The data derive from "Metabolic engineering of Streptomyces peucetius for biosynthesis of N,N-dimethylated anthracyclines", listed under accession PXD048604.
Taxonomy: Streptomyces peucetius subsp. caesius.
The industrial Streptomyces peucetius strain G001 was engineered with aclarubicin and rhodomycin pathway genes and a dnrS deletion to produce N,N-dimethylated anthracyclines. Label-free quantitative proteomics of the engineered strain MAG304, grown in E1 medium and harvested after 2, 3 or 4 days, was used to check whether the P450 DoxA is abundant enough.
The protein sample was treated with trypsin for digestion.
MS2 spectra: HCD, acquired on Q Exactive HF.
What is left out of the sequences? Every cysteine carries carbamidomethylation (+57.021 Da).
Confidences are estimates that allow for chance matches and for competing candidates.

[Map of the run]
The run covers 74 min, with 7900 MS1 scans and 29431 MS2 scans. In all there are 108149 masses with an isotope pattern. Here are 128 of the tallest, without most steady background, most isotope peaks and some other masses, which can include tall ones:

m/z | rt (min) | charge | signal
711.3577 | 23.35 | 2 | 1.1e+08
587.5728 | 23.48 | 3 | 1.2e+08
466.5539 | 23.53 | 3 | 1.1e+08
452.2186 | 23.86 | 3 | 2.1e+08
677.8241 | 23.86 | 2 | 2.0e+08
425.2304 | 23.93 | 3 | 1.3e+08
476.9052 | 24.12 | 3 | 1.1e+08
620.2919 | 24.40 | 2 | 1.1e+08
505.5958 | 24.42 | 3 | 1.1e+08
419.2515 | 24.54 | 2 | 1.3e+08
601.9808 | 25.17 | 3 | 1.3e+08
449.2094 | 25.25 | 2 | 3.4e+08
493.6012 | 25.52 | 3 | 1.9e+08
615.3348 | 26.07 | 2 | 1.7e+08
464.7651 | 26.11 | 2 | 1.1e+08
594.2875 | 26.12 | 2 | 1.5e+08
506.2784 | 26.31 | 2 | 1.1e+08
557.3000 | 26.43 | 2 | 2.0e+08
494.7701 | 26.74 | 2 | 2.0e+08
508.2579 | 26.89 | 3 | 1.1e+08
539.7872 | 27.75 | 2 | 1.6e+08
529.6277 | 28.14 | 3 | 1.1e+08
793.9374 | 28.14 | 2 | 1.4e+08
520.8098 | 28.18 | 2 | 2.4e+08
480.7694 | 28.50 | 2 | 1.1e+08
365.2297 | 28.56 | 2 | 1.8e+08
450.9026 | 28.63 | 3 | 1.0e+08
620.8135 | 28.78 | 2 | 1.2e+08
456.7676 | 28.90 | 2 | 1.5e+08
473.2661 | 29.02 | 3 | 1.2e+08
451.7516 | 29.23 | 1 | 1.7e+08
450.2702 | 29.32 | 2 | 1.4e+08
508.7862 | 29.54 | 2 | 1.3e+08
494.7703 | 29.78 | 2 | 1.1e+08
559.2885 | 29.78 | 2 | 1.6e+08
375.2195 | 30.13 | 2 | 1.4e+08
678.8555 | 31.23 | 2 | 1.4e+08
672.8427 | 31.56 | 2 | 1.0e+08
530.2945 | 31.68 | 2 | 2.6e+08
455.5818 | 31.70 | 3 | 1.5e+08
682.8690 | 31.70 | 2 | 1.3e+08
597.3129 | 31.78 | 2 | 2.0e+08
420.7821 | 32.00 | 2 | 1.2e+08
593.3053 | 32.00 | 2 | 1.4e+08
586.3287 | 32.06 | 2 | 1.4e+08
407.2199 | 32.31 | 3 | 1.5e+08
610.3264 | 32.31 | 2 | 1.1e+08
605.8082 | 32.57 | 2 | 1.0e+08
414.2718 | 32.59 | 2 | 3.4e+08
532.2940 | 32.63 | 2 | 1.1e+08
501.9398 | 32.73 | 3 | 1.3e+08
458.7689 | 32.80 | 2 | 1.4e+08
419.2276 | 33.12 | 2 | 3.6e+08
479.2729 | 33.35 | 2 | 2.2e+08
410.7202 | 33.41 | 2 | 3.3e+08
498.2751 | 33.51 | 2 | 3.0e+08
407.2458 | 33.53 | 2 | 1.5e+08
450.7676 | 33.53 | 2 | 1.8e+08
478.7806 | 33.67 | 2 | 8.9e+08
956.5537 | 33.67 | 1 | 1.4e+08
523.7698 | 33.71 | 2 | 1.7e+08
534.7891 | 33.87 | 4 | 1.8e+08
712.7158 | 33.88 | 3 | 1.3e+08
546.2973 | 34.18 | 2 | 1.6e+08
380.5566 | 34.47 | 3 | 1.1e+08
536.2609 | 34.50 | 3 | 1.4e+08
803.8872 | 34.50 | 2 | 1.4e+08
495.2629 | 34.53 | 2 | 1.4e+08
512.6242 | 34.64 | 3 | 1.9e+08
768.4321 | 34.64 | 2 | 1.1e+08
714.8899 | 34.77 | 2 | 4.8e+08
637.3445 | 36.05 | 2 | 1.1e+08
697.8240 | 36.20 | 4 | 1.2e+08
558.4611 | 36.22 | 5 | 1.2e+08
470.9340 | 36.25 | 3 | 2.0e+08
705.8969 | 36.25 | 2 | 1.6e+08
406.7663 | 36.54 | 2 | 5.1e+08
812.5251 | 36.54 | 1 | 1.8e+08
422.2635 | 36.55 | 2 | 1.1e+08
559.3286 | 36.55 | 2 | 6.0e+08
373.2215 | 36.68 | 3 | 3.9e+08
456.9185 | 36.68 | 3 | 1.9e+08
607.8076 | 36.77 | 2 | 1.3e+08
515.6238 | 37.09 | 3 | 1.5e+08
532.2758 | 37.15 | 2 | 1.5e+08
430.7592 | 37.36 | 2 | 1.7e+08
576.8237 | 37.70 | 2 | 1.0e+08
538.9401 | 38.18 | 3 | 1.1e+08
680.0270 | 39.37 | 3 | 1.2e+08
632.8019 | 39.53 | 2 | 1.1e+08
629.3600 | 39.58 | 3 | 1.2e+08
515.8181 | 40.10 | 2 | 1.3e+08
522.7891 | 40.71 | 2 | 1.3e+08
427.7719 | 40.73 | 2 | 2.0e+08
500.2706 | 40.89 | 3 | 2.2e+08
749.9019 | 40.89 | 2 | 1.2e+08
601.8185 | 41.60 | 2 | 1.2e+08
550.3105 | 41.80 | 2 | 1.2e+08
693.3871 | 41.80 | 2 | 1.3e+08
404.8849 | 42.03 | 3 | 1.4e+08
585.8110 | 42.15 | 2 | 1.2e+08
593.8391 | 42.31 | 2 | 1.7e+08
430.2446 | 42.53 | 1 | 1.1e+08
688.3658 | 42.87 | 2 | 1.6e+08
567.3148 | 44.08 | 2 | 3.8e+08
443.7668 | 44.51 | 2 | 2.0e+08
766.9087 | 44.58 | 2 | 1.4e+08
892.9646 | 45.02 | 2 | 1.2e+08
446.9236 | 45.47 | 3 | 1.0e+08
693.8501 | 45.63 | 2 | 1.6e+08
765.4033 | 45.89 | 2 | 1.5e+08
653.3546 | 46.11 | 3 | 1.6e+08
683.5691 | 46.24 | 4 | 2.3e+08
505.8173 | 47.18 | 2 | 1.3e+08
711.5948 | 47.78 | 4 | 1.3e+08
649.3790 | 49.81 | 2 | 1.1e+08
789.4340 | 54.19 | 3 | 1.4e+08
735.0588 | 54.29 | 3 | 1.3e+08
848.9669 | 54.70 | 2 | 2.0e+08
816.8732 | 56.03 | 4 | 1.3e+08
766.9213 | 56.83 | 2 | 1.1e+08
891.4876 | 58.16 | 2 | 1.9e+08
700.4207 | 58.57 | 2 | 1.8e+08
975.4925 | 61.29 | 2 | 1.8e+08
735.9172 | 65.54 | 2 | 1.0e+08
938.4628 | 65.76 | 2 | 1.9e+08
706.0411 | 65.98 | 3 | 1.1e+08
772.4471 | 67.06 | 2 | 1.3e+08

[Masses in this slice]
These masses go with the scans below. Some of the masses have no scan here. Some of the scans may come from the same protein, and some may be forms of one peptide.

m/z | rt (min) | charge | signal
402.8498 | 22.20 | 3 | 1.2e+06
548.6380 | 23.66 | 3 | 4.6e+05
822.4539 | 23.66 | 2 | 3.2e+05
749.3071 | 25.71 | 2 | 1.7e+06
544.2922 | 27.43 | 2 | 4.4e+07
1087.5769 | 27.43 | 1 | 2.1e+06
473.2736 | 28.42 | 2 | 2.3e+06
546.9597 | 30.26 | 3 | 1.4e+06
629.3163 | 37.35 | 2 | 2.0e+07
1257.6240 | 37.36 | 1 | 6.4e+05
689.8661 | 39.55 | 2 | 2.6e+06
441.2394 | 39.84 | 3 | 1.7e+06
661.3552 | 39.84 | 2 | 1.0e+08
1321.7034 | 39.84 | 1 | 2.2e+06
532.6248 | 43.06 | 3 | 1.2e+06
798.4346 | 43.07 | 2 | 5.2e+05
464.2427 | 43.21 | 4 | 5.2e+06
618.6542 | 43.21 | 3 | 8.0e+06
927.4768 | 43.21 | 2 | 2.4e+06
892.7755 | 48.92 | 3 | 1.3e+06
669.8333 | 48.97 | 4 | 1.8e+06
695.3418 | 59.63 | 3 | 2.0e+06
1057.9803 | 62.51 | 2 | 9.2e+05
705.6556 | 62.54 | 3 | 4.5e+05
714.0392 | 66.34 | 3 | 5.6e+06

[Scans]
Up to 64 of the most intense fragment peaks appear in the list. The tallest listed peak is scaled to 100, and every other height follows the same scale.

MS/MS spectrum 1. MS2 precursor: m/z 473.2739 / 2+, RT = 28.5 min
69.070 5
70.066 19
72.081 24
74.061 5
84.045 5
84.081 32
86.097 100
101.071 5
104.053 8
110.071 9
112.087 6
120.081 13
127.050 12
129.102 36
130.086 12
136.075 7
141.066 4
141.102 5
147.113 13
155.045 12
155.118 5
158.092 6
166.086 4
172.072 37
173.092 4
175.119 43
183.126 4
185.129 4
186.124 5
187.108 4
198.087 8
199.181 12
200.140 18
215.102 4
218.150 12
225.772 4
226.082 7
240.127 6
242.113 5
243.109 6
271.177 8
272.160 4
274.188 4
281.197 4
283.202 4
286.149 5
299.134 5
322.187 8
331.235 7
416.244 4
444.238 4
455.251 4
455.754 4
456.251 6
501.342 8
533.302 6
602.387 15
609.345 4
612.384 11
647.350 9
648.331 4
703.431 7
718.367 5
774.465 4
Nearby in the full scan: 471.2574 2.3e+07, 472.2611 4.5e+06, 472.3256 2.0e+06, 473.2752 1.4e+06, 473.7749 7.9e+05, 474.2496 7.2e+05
Top candidate: GNATTGLLAK
Estimated confidence: 0.99
Assigned peaks:
  147.113 y1
  218.150 y2
  331.235 y3
  501.342 y5
  602.387 y6
  703.431 y7
  774.465 y8
  172.072 b2
  243.109 b3
  129.102 y1-H2O
  130.086 y1-NH3
  200.140 y2-H2O
  155.045 b2-NH3
  226.082 b3-NH3
  272.160 internal TGL
  74.061 imm(T)
  84.081 imm(K-NH3)
  86.097 imm(L/I)

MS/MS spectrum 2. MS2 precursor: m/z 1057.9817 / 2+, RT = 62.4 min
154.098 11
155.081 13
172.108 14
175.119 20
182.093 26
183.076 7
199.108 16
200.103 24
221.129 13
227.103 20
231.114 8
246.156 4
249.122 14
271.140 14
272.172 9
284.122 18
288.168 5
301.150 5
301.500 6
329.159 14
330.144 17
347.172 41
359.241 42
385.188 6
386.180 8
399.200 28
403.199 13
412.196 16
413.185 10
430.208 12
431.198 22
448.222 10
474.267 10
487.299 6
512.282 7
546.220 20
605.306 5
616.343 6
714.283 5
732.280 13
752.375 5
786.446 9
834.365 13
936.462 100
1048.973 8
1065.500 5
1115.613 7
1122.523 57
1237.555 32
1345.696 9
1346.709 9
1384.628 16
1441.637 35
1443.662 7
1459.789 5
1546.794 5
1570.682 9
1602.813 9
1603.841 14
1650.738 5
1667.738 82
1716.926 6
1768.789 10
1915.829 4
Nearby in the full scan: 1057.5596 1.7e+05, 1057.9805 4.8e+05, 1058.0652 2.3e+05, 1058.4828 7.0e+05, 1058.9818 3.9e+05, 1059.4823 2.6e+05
Top candidate: QAFTPEGFDGEPSFMDLAR
Estimated confidence: 0.99
Assigned peaks:
  175.119 y1
  246.156 y2
  359.241 y3
  474.267 y4
  605.306 y5
  752.375 y6
  936.462 y8
  1065.500 y9
  1122.523 y10
  1237.555 y11
  1384.628 y12
  1441.637 y13
  1570.682 y14
  1667.738 y15
  834.365 y15²⁺
  1768.789 y16
  200.103 b2
  347.172 b3
  448.222 b4
  182.093 b2-H2O
  183.076 b2-NH3
  329.159 b3-H2O
  330.144 b3-NH3
  430.208 b4-H2O
  431.198 b4-NH3
  172.108 a2
  1048.973 parent-H2O²⁺
  199.108 internal TP
  221.129 internal FT-CO
  227.103 internal PE
  231.114 internal FT-H2O
  249.122 internal FT
  284.122 internal PEG
  546.220 internal PEGFD

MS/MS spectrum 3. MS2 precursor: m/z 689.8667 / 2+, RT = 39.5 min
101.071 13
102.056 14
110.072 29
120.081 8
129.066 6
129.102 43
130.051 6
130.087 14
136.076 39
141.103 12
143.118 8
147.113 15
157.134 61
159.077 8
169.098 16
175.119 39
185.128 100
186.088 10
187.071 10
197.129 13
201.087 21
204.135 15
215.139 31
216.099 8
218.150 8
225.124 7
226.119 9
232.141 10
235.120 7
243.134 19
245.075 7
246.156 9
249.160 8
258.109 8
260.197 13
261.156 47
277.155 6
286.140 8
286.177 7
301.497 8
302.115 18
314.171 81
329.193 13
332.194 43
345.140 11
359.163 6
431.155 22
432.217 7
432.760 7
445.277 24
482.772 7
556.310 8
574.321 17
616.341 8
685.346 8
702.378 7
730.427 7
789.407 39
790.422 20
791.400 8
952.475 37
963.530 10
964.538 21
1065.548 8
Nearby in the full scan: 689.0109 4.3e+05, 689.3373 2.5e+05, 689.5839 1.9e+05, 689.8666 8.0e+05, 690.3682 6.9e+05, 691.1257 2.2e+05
Top candidate: no confident match

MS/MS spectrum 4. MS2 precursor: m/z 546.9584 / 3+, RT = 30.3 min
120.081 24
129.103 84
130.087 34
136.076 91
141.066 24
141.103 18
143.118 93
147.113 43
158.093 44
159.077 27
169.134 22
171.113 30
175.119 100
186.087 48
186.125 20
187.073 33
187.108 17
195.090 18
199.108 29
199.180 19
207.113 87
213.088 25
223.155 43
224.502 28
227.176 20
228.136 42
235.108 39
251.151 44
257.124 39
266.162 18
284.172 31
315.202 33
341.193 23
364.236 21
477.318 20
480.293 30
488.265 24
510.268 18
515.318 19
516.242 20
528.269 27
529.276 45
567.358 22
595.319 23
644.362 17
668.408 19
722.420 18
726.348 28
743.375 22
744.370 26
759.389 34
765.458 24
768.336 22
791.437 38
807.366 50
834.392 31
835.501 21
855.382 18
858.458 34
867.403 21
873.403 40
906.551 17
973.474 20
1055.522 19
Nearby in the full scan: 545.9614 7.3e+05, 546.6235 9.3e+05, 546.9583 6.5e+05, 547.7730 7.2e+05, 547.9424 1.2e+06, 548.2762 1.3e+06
Top candidate: EELRDTEPTLIGHK as its M+1 isotope
Estimated confidence: 0.99
Assigned peaks:
  147.113 y1
  284.172 y2
  341.193 y3
  567.358 y5
  668.408 y6
  765.458 y7
  528.269 b4
  873.403 b7
  129.103 y1-H2O
  130.087 y1-NH3
  266.162 y2-H2O
  510.268 b4-H2O
  726.348 b6-H2O
  855.382 b7-H2O
  529.276 b4 13C

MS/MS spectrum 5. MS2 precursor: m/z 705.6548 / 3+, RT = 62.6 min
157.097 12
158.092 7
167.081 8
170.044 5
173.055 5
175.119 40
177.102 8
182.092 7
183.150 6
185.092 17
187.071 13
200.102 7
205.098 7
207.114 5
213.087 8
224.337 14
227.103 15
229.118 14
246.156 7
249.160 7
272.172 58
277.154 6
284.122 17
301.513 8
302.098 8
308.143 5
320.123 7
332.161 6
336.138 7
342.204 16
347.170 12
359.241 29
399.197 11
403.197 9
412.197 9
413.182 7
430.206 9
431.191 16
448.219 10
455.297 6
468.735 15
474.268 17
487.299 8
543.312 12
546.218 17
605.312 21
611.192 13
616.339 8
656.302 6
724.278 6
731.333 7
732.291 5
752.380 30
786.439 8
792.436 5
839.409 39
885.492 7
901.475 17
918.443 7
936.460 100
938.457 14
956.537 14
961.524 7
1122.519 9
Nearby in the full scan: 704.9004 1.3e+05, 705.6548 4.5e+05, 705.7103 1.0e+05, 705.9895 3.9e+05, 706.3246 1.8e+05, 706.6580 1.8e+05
The same neutral mass as scan 2, at another charge and at about the same time. Recurring here: that scan's y1, y2, y3, y4, y5, y6, y8 and y10.
Top candidate: QAFTPEGFDGEPSFMDLAR
Estimated confidence: 0.99
Assigned peaks:
  175.119 y1
  246.156 y2
  359.241 y3
  474.268 y4
  605.312 y5
  752.380 y6
  839.409 y7
  936.460 y8
  468.735 y8²⁺
  1122.519 y10
  200.102 b2
  347.170 b3
  448.219 b4
  731.333 b7
  158.092 y1-NH3
  918.443 y8-H2O
  182.092 b2-H2O
  430.206 b4-H2O
  431.191 b4-NH3
  656.302 b6-H2O
  157.097 internal PS-CO
  167.081 internal PS-H2O
  173.055 internal DG
  177.102 internal GF-CO
  185.092 internal PS
  187.071 internal EG
  205.098 internal GF
  227.103 internal PE
  229.118 internal DL
  284.122 internal PEG
  302.098 internal DGE
  320.123 internal GFD
  332.161 internal PSF
  546.218 internal PEGFD

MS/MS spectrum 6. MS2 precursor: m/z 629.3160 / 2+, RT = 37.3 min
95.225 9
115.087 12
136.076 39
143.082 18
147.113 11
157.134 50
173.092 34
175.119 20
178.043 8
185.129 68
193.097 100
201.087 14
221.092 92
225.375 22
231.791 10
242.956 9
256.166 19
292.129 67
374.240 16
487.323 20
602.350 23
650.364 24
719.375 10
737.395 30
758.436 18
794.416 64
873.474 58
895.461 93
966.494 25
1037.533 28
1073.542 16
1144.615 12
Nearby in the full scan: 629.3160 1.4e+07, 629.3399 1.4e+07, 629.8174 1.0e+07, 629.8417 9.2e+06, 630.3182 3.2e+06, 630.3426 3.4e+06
Top candidate: GYAATGSGSIFAR
Estimated confidence: 0.99
Assigned peaks:
  175.119 y1
  650.364 y6
  737.395 y7
  794.416 y8
  895.461 y9
  966.494 y10
  1037.533 y11
  221.092 b2
  292.129 b3
  719.375 y7-H2O
  193.097 a2
  115.087 internal AA-CO
  143.082 internal AA
  173.092 internal AT
  136.076 imm(Y)

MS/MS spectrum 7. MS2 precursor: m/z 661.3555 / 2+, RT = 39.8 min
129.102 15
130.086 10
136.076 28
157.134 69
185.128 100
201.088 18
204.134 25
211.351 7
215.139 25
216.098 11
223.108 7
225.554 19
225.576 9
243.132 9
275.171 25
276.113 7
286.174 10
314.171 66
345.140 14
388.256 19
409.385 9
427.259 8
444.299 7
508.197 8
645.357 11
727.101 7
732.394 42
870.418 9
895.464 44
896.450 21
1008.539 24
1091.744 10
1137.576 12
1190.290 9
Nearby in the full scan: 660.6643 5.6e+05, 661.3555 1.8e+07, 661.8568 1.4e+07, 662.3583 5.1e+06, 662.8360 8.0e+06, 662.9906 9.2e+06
Top candidate: LAELYSQELAGK
Estimated confidence: 0.99
Assigned peaks:
  204.134 y2
  275.171 y3
  388.256 y4
  645.357 y6
  732.394 y7
  1008.539 y9
  1137.576 y10
  185.128 b2
  314.171 b3
  427.259 b4
  129.102 y1-H2O
  130.086 y1-NH3
  157.134 a2
  286.174 a3
  201.088 internal AE
  215.139 internal EL-CO
  216.098 internal SQ
  243.132 internal EL
  345.140 internal SQE
  136.076 imm(Y)

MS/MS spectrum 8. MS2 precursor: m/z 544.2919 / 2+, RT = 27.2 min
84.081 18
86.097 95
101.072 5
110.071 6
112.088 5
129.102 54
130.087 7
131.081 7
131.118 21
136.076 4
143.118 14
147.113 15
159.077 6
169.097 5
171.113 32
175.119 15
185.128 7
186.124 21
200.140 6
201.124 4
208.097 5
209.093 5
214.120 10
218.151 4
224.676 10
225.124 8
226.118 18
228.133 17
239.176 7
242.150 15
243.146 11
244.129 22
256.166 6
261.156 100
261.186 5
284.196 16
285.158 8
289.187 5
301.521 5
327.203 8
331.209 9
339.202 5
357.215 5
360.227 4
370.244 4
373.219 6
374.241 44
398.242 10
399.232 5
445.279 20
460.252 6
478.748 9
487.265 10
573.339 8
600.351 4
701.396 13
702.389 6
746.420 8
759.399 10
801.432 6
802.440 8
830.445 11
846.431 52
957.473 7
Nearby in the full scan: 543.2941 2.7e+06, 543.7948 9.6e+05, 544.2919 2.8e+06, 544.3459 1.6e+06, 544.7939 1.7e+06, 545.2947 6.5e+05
Top candidate: LQSGEIEGVR
Estimated confidence: 0.98
Assigned peaks:
  175.119 y1
  331.209 y3
  460.252 y4
  573.339 y5
  759.399 y7
  846.431 y8
  242.150 b2
  957.473 y9-NH3
  478.748 y9-H2O²⁺
  225.124 b2-NH3
  86.097 imm(L/I)
  101.072 imm(Q)
  112.088 imm(R-NH3)

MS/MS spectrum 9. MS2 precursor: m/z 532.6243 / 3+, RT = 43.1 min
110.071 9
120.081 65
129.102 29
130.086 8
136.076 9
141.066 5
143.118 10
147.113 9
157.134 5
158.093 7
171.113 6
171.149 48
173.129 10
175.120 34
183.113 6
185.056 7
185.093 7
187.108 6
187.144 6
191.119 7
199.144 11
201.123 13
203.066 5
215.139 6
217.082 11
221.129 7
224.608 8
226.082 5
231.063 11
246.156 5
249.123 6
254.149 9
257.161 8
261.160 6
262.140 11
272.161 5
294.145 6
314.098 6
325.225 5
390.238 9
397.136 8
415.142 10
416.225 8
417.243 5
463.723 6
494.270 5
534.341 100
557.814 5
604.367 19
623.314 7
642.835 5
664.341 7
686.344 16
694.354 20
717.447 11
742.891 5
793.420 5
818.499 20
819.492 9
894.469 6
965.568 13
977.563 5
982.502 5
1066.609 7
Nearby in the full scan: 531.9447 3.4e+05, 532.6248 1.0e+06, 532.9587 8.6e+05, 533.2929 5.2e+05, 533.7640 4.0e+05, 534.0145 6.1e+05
Top candidate: VVDDTTFTITLKDK
Estimated confidence: 0.99
Assigned peaks:
  147.113 y1
  262.140 y2
  390.238 y3
  604.367 y5
  717.447 y6
  818.499 y7
  965.568 y8
  1066.609 y9
  199.144 b2
  129.102 y1-H2O
  130.086 y1-NH3
  187.108 y3-NH3²⁺
  171.149 a2
  120.081 imm(F)
Likely interfering peptide: GLTVAEFTAR (2+), giving b2 171.113, y1 175.120, y2 246.156, b3 272.161, y4 494.270, y5 623.314, y6 694.354, y7 793.420, y8 894.469

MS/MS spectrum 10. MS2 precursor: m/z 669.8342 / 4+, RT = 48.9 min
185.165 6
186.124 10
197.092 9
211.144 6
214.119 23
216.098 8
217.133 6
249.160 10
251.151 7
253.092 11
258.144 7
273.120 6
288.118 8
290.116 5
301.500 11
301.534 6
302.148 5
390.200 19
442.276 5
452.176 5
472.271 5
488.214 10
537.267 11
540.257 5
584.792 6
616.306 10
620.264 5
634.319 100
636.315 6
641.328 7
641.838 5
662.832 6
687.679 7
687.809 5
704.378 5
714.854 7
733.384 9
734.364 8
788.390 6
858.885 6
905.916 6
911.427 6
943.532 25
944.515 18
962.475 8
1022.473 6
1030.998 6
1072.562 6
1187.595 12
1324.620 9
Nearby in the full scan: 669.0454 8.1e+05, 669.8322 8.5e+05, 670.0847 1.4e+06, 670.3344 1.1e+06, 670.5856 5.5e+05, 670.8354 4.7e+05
Top candidate: VNTGMIHINDGTVHDEPIVPFGGEK
Estimated confidence: 0.99
Assigned peaks:
  390.200 y4
  537.267 y5
  634.319 y6
  733.384 y7
  943.532 y9
  472.271 y9²⁺
  1072.562 y10
  1187.595 y11
  662.832 y12²⁺
  905.916 y17²⁺
  962.475 y18²⁺
  1030.998 y19²⁺
  687.679 y19³⁺
  214.119 b2
  616.306 b6
  258.144 y2-H2O
  1022.473 y19-NH3²⁺
  197.092 b2-NH3
  858.885 b16-NH3²⁺
  186.124 a2
  211.144 internal PI
  216.098 internal NT
  251.151 internal IH
  253.092 internal HD
  273.120 internal NTG
  290.116 internal TGM
  302.148 internal PFG
  488.214 internal PFGGE

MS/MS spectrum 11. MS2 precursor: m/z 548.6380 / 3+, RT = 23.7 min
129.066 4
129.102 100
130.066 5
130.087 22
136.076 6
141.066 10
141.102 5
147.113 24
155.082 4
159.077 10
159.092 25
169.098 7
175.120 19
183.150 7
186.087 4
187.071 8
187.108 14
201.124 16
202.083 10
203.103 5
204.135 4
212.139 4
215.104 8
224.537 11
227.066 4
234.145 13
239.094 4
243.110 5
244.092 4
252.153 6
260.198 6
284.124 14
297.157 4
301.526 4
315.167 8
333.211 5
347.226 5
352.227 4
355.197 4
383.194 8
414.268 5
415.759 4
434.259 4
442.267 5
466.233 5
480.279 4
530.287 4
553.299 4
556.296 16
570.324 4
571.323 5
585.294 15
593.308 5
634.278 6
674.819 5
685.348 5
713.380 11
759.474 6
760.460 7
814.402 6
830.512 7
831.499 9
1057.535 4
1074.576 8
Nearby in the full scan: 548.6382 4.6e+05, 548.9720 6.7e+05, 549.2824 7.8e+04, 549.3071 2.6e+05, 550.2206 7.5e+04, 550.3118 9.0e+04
Top candidate: KVDVQN[Deamidated]EAGTKNVIK
Estimated confidence: 0.99
Assigned peaks:
  147.113 y1
  260.198 y2
  759.474 y7
  830.512 y8
  415.759 y8²⁺
  480.279 y9²⁺
  1074.576 y10
  442.267 b4
  570.324 b5
  685.348 b6
  814.402 b7
  129.102 y1-H2O
  130.087 y1-NH3
  593.308 y11-NH3²⁺
  553.299 b5-NH3

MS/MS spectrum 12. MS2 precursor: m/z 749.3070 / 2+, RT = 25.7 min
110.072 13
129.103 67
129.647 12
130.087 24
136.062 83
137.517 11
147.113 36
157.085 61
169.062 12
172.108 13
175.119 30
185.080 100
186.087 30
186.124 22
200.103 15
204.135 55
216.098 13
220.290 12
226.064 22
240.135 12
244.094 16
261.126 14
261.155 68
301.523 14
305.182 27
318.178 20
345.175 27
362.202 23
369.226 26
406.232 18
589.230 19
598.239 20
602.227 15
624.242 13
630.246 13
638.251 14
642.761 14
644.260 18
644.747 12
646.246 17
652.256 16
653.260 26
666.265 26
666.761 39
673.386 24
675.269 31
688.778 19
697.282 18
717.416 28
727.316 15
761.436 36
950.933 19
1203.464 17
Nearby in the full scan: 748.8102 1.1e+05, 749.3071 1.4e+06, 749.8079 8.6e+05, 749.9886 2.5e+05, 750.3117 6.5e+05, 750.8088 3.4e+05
Top candidate: no peptide assigned

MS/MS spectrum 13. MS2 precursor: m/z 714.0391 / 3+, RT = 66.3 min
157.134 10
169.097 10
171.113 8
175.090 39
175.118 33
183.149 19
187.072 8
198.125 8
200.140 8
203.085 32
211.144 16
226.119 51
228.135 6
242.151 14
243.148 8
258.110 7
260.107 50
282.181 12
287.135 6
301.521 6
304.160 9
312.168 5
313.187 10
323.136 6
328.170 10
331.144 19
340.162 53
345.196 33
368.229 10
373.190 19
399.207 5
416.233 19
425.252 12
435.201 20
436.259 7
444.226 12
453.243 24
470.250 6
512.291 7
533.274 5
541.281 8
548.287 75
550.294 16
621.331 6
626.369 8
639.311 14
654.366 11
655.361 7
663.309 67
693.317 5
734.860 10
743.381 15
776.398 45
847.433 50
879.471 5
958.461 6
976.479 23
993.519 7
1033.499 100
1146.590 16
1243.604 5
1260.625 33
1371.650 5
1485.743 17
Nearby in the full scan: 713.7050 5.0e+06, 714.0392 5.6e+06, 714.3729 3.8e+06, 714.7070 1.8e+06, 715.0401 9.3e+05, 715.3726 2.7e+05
Top candidate: AMGIAPLPQNLGEAIDLMER as its M+1 isotope
Estimated confidence: 0.90
Assigned peaks:
  175.118 y1
  304.160 y2
  435.201 y3
  548.287 y4
  663.309 y5
  776.398 y6
  847.433 y7
  976.479 y8
  1033.499 y9
  1146.590 y10
  1260.625 y11
  1485.743 y13
  743.381 y13²⁺
  203.085 b2
  260.107 b3
  373.190 b4
  444.226 b5
  541.281 b6
  654.366 b7
  879.471 b9
  993.519 b10
  287.135 y2-NH3
  958.461 y8-H2O
  1243.604 y11-NH3
  1371.650 y12-NH3
  734.860 y13-NH3²⁺
  175.090 a2
  345.196 a4
  416.233 a5
  626.369 a7
  169.097 internal AP
  171.113 internal GI
  183.149 internal PL-CO
  187.072 internal GE
  198.125 internal PQ-CO
  200.140 internal NL-CO
  211.144 internal PL
  226.119 internal PQ
  228.135 internal NL
  242.151 internal GIA
  258.110 internal GEA
  282.181 internal IAP
  340.162 internal PQN
  436.259 internal PLPQ
  453.243 internal LPQN
  639.311 internal PQNLGE

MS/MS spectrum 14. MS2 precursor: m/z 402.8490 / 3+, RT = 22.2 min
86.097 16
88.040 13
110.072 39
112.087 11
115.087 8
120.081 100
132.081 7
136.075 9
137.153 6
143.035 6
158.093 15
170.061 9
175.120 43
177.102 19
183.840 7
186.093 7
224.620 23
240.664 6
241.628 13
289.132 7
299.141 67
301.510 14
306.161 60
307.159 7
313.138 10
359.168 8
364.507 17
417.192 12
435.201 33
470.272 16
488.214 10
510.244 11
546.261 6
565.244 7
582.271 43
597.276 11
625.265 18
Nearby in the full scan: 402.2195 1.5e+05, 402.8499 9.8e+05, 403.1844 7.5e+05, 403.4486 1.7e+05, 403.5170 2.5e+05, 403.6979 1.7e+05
Top candidate: DSREHFEMR
Estimated confidence: 0.99
From: Small ribosomal subunit protein uS10 (rpsJ, A0ABY6IA58)
Assigned peaks:
  175.120 y1
  306.161 y2
  435.201 y3
  582.271 y4
  546.261 y8²⁺
  364.507 y8³⁺
  359.168 b3
  488.214 b4
  625.265 b5
  313.138 b5²⁺
  158.093 y1-NH3
  289.132 y2-NH3
  417.192 y3-H2O
  565.244 y4-NH3
  88.040 a1
  597.276 a5
  510.244 internal SREH
  110.072 imm(H)
  112.087 imm(R-NH3)
  120.081 imm(F)

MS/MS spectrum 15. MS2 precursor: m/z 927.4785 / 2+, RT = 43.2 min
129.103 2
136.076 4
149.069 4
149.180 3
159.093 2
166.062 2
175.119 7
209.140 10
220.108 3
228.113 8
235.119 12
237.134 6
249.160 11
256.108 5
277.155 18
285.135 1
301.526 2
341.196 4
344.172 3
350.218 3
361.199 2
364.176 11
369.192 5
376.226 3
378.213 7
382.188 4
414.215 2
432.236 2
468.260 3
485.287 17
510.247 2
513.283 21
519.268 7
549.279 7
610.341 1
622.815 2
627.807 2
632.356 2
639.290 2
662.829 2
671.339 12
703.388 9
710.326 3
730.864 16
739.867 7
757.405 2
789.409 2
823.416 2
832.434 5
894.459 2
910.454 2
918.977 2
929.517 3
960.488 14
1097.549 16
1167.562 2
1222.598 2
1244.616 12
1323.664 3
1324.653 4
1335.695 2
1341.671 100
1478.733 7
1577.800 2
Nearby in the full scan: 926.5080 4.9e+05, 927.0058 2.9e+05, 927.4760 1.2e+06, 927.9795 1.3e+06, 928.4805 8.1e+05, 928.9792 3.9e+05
Top candidate: YLVHPFHQEAISAWR
Estimated confidence: 0.99
Assigned peaks:
  175.119 y1
  361.199 y2
  432.236 y3
  519.268 y4
  632.356 y5
  703.388 y6
  832.434 y7
  960.488 y8
  1097.549 y9
  549.279 y9²⁺
  1244.616 y10
  622.815 y10²⁺
  1341.671 y11
  671.339 y11²⁺
  1478.733 y12
  739.867 y12²⁺
  1577.800 y13
  789.409 y13²⁺
  277.155 b2
  376.226 b3
  513.283 b4
  610.341 b5
  757.405 b6
  894.459 b7
  1222.598 b10
  1335.695 b11
  344.172 y2-NH3
  1323.664 y11-H2O
  1324.653 y11-NH3
  662.829 y11-NH3²⁺
  730.864 y12-H2O²⁺
  249.160 a2
  485.287 a4
  209.140 internal VH-CO
  235.119 internal HP
  237.134 internal VH
  285.135 internal FH
  350.218 internal LVH
  382.188 internal HPF
  510.247 internal PFHQ
  639.290 internal PFHQE
  710.326 internal PFHQEA
  136.076 imm(Y)
  159.093 imm(W)

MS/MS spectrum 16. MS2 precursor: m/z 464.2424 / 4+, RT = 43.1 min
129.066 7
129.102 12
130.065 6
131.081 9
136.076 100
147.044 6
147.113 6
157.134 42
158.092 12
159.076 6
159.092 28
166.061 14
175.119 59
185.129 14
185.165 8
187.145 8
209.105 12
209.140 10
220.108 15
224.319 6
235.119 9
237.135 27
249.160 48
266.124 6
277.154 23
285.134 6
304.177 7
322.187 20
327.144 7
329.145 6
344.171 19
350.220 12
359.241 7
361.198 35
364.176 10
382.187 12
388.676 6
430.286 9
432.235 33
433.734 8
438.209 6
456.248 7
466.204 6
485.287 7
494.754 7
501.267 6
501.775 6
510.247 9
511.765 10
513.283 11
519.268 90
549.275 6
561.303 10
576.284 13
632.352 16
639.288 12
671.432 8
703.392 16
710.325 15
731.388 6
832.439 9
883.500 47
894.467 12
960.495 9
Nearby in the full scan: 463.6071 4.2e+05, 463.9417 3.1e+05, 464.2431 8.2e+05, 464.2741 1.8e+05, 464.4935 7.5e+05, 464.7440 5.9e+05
The same neutral mass as scan 15, at another charge and at about the same time. Recurring here: scan 15's y2, y3, y4, y5, y6, y7, y8 and y9²⁺.
Top candidate: YLVHPFHQEAISAWR
Estimated confidence: 0.99
Assigned peaks:
  175.119 y1
  361.198 y2
  432.235 y3
  519.268 y4
  632.352 y5
  703.392 y6
  832.439 y7
  960.495 y8
  549.275 y9²⁺
  277.154 b2
  513.283 b4
  894.467 b7
  511.765 b8²⁺
  576.284 b9²⁺
  158.092 y1-NH3
  344.171 y2-NH3
  249.160 a2
  485.287 a4
  131.081 internal SA-CO
  157.134 internal AI-CO
  159.076 internal SA
  185.129 internal AI
  209.140 internal VH-CO
  235.119 internal HP
  237.135 internal VH
  266.124 internal HQ
  285.134 internal FH
  329.145 internal QEA
  350.220 internal LVH
  382.187 internal HPF
  466.204 internal HQEA
  510.247 internal PFHQ
  639.288 internal PFHQE
  710.325 internal PFHQEA
  136.076 imm(Y)
  159.092 imm(W)

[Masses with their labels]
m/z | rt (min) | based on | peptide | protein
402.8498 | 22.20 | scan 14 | DSREHFEMR | rpsJ
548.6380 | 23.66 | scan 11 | KVDVQN[Deamidated]EAGTKNVIK | -
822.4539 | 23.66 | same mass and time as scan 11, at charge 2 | KVDVQN[Deamidated]EAGTKNVIK | -
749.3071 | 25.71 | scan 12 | unassigned | -
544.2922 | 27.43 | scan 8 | LQSGEIEGVR | -
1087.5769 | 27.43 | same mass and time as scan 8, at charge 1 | LQSGEIEGVR | -
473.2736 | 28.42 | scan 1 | GNATTGLLAK | -
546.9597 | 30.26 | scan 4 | EELRDTEPTLIGHK as its M+1 isotope | -
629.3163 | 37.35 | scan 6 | GYAATGSGSIFAR | -
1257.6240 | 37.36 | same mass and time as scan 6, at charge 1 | GYAATGSGSIFAR | -
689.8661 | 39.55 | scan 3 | unassigned | -
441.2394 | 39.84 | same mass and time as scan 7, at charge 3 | LAELYSQELAGK | -
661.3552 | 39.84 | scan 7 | LAELYSQELAGK | -
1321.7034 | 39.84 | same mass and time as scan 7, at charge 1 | LAELYSQELAGK | -
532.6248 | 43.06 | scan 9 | VVDDTTFTITLKDK | -
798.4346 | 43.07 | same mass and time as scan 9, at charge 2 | VVDDTTFTITLKDK | -
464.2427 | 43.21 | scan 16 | YLVHPFHQEAISAWR | -
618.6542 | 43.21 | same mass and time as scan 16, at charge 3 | YLVHPFHQEAISAWR | -
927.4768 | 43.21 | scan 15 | YLVHPFHQEAISAWR | -
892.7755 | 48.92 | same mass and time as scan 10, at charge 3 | VNTGMIHINDGTVHDEPIVPFGGEK | -
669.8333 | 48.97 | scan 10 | VNTGMIHINDGTVHDEPIVPFGGEK | -
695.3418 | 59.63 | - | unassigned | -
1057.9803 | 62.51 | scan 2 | QAFTPEGFDGEPSFMDLAR | -
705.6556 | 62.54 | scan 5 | QAFTPEGFDGEPSFMDLAR | -
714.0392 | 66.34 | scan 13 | AMGIAPLPQNLGEAIDLMER as its M+1 isotope | -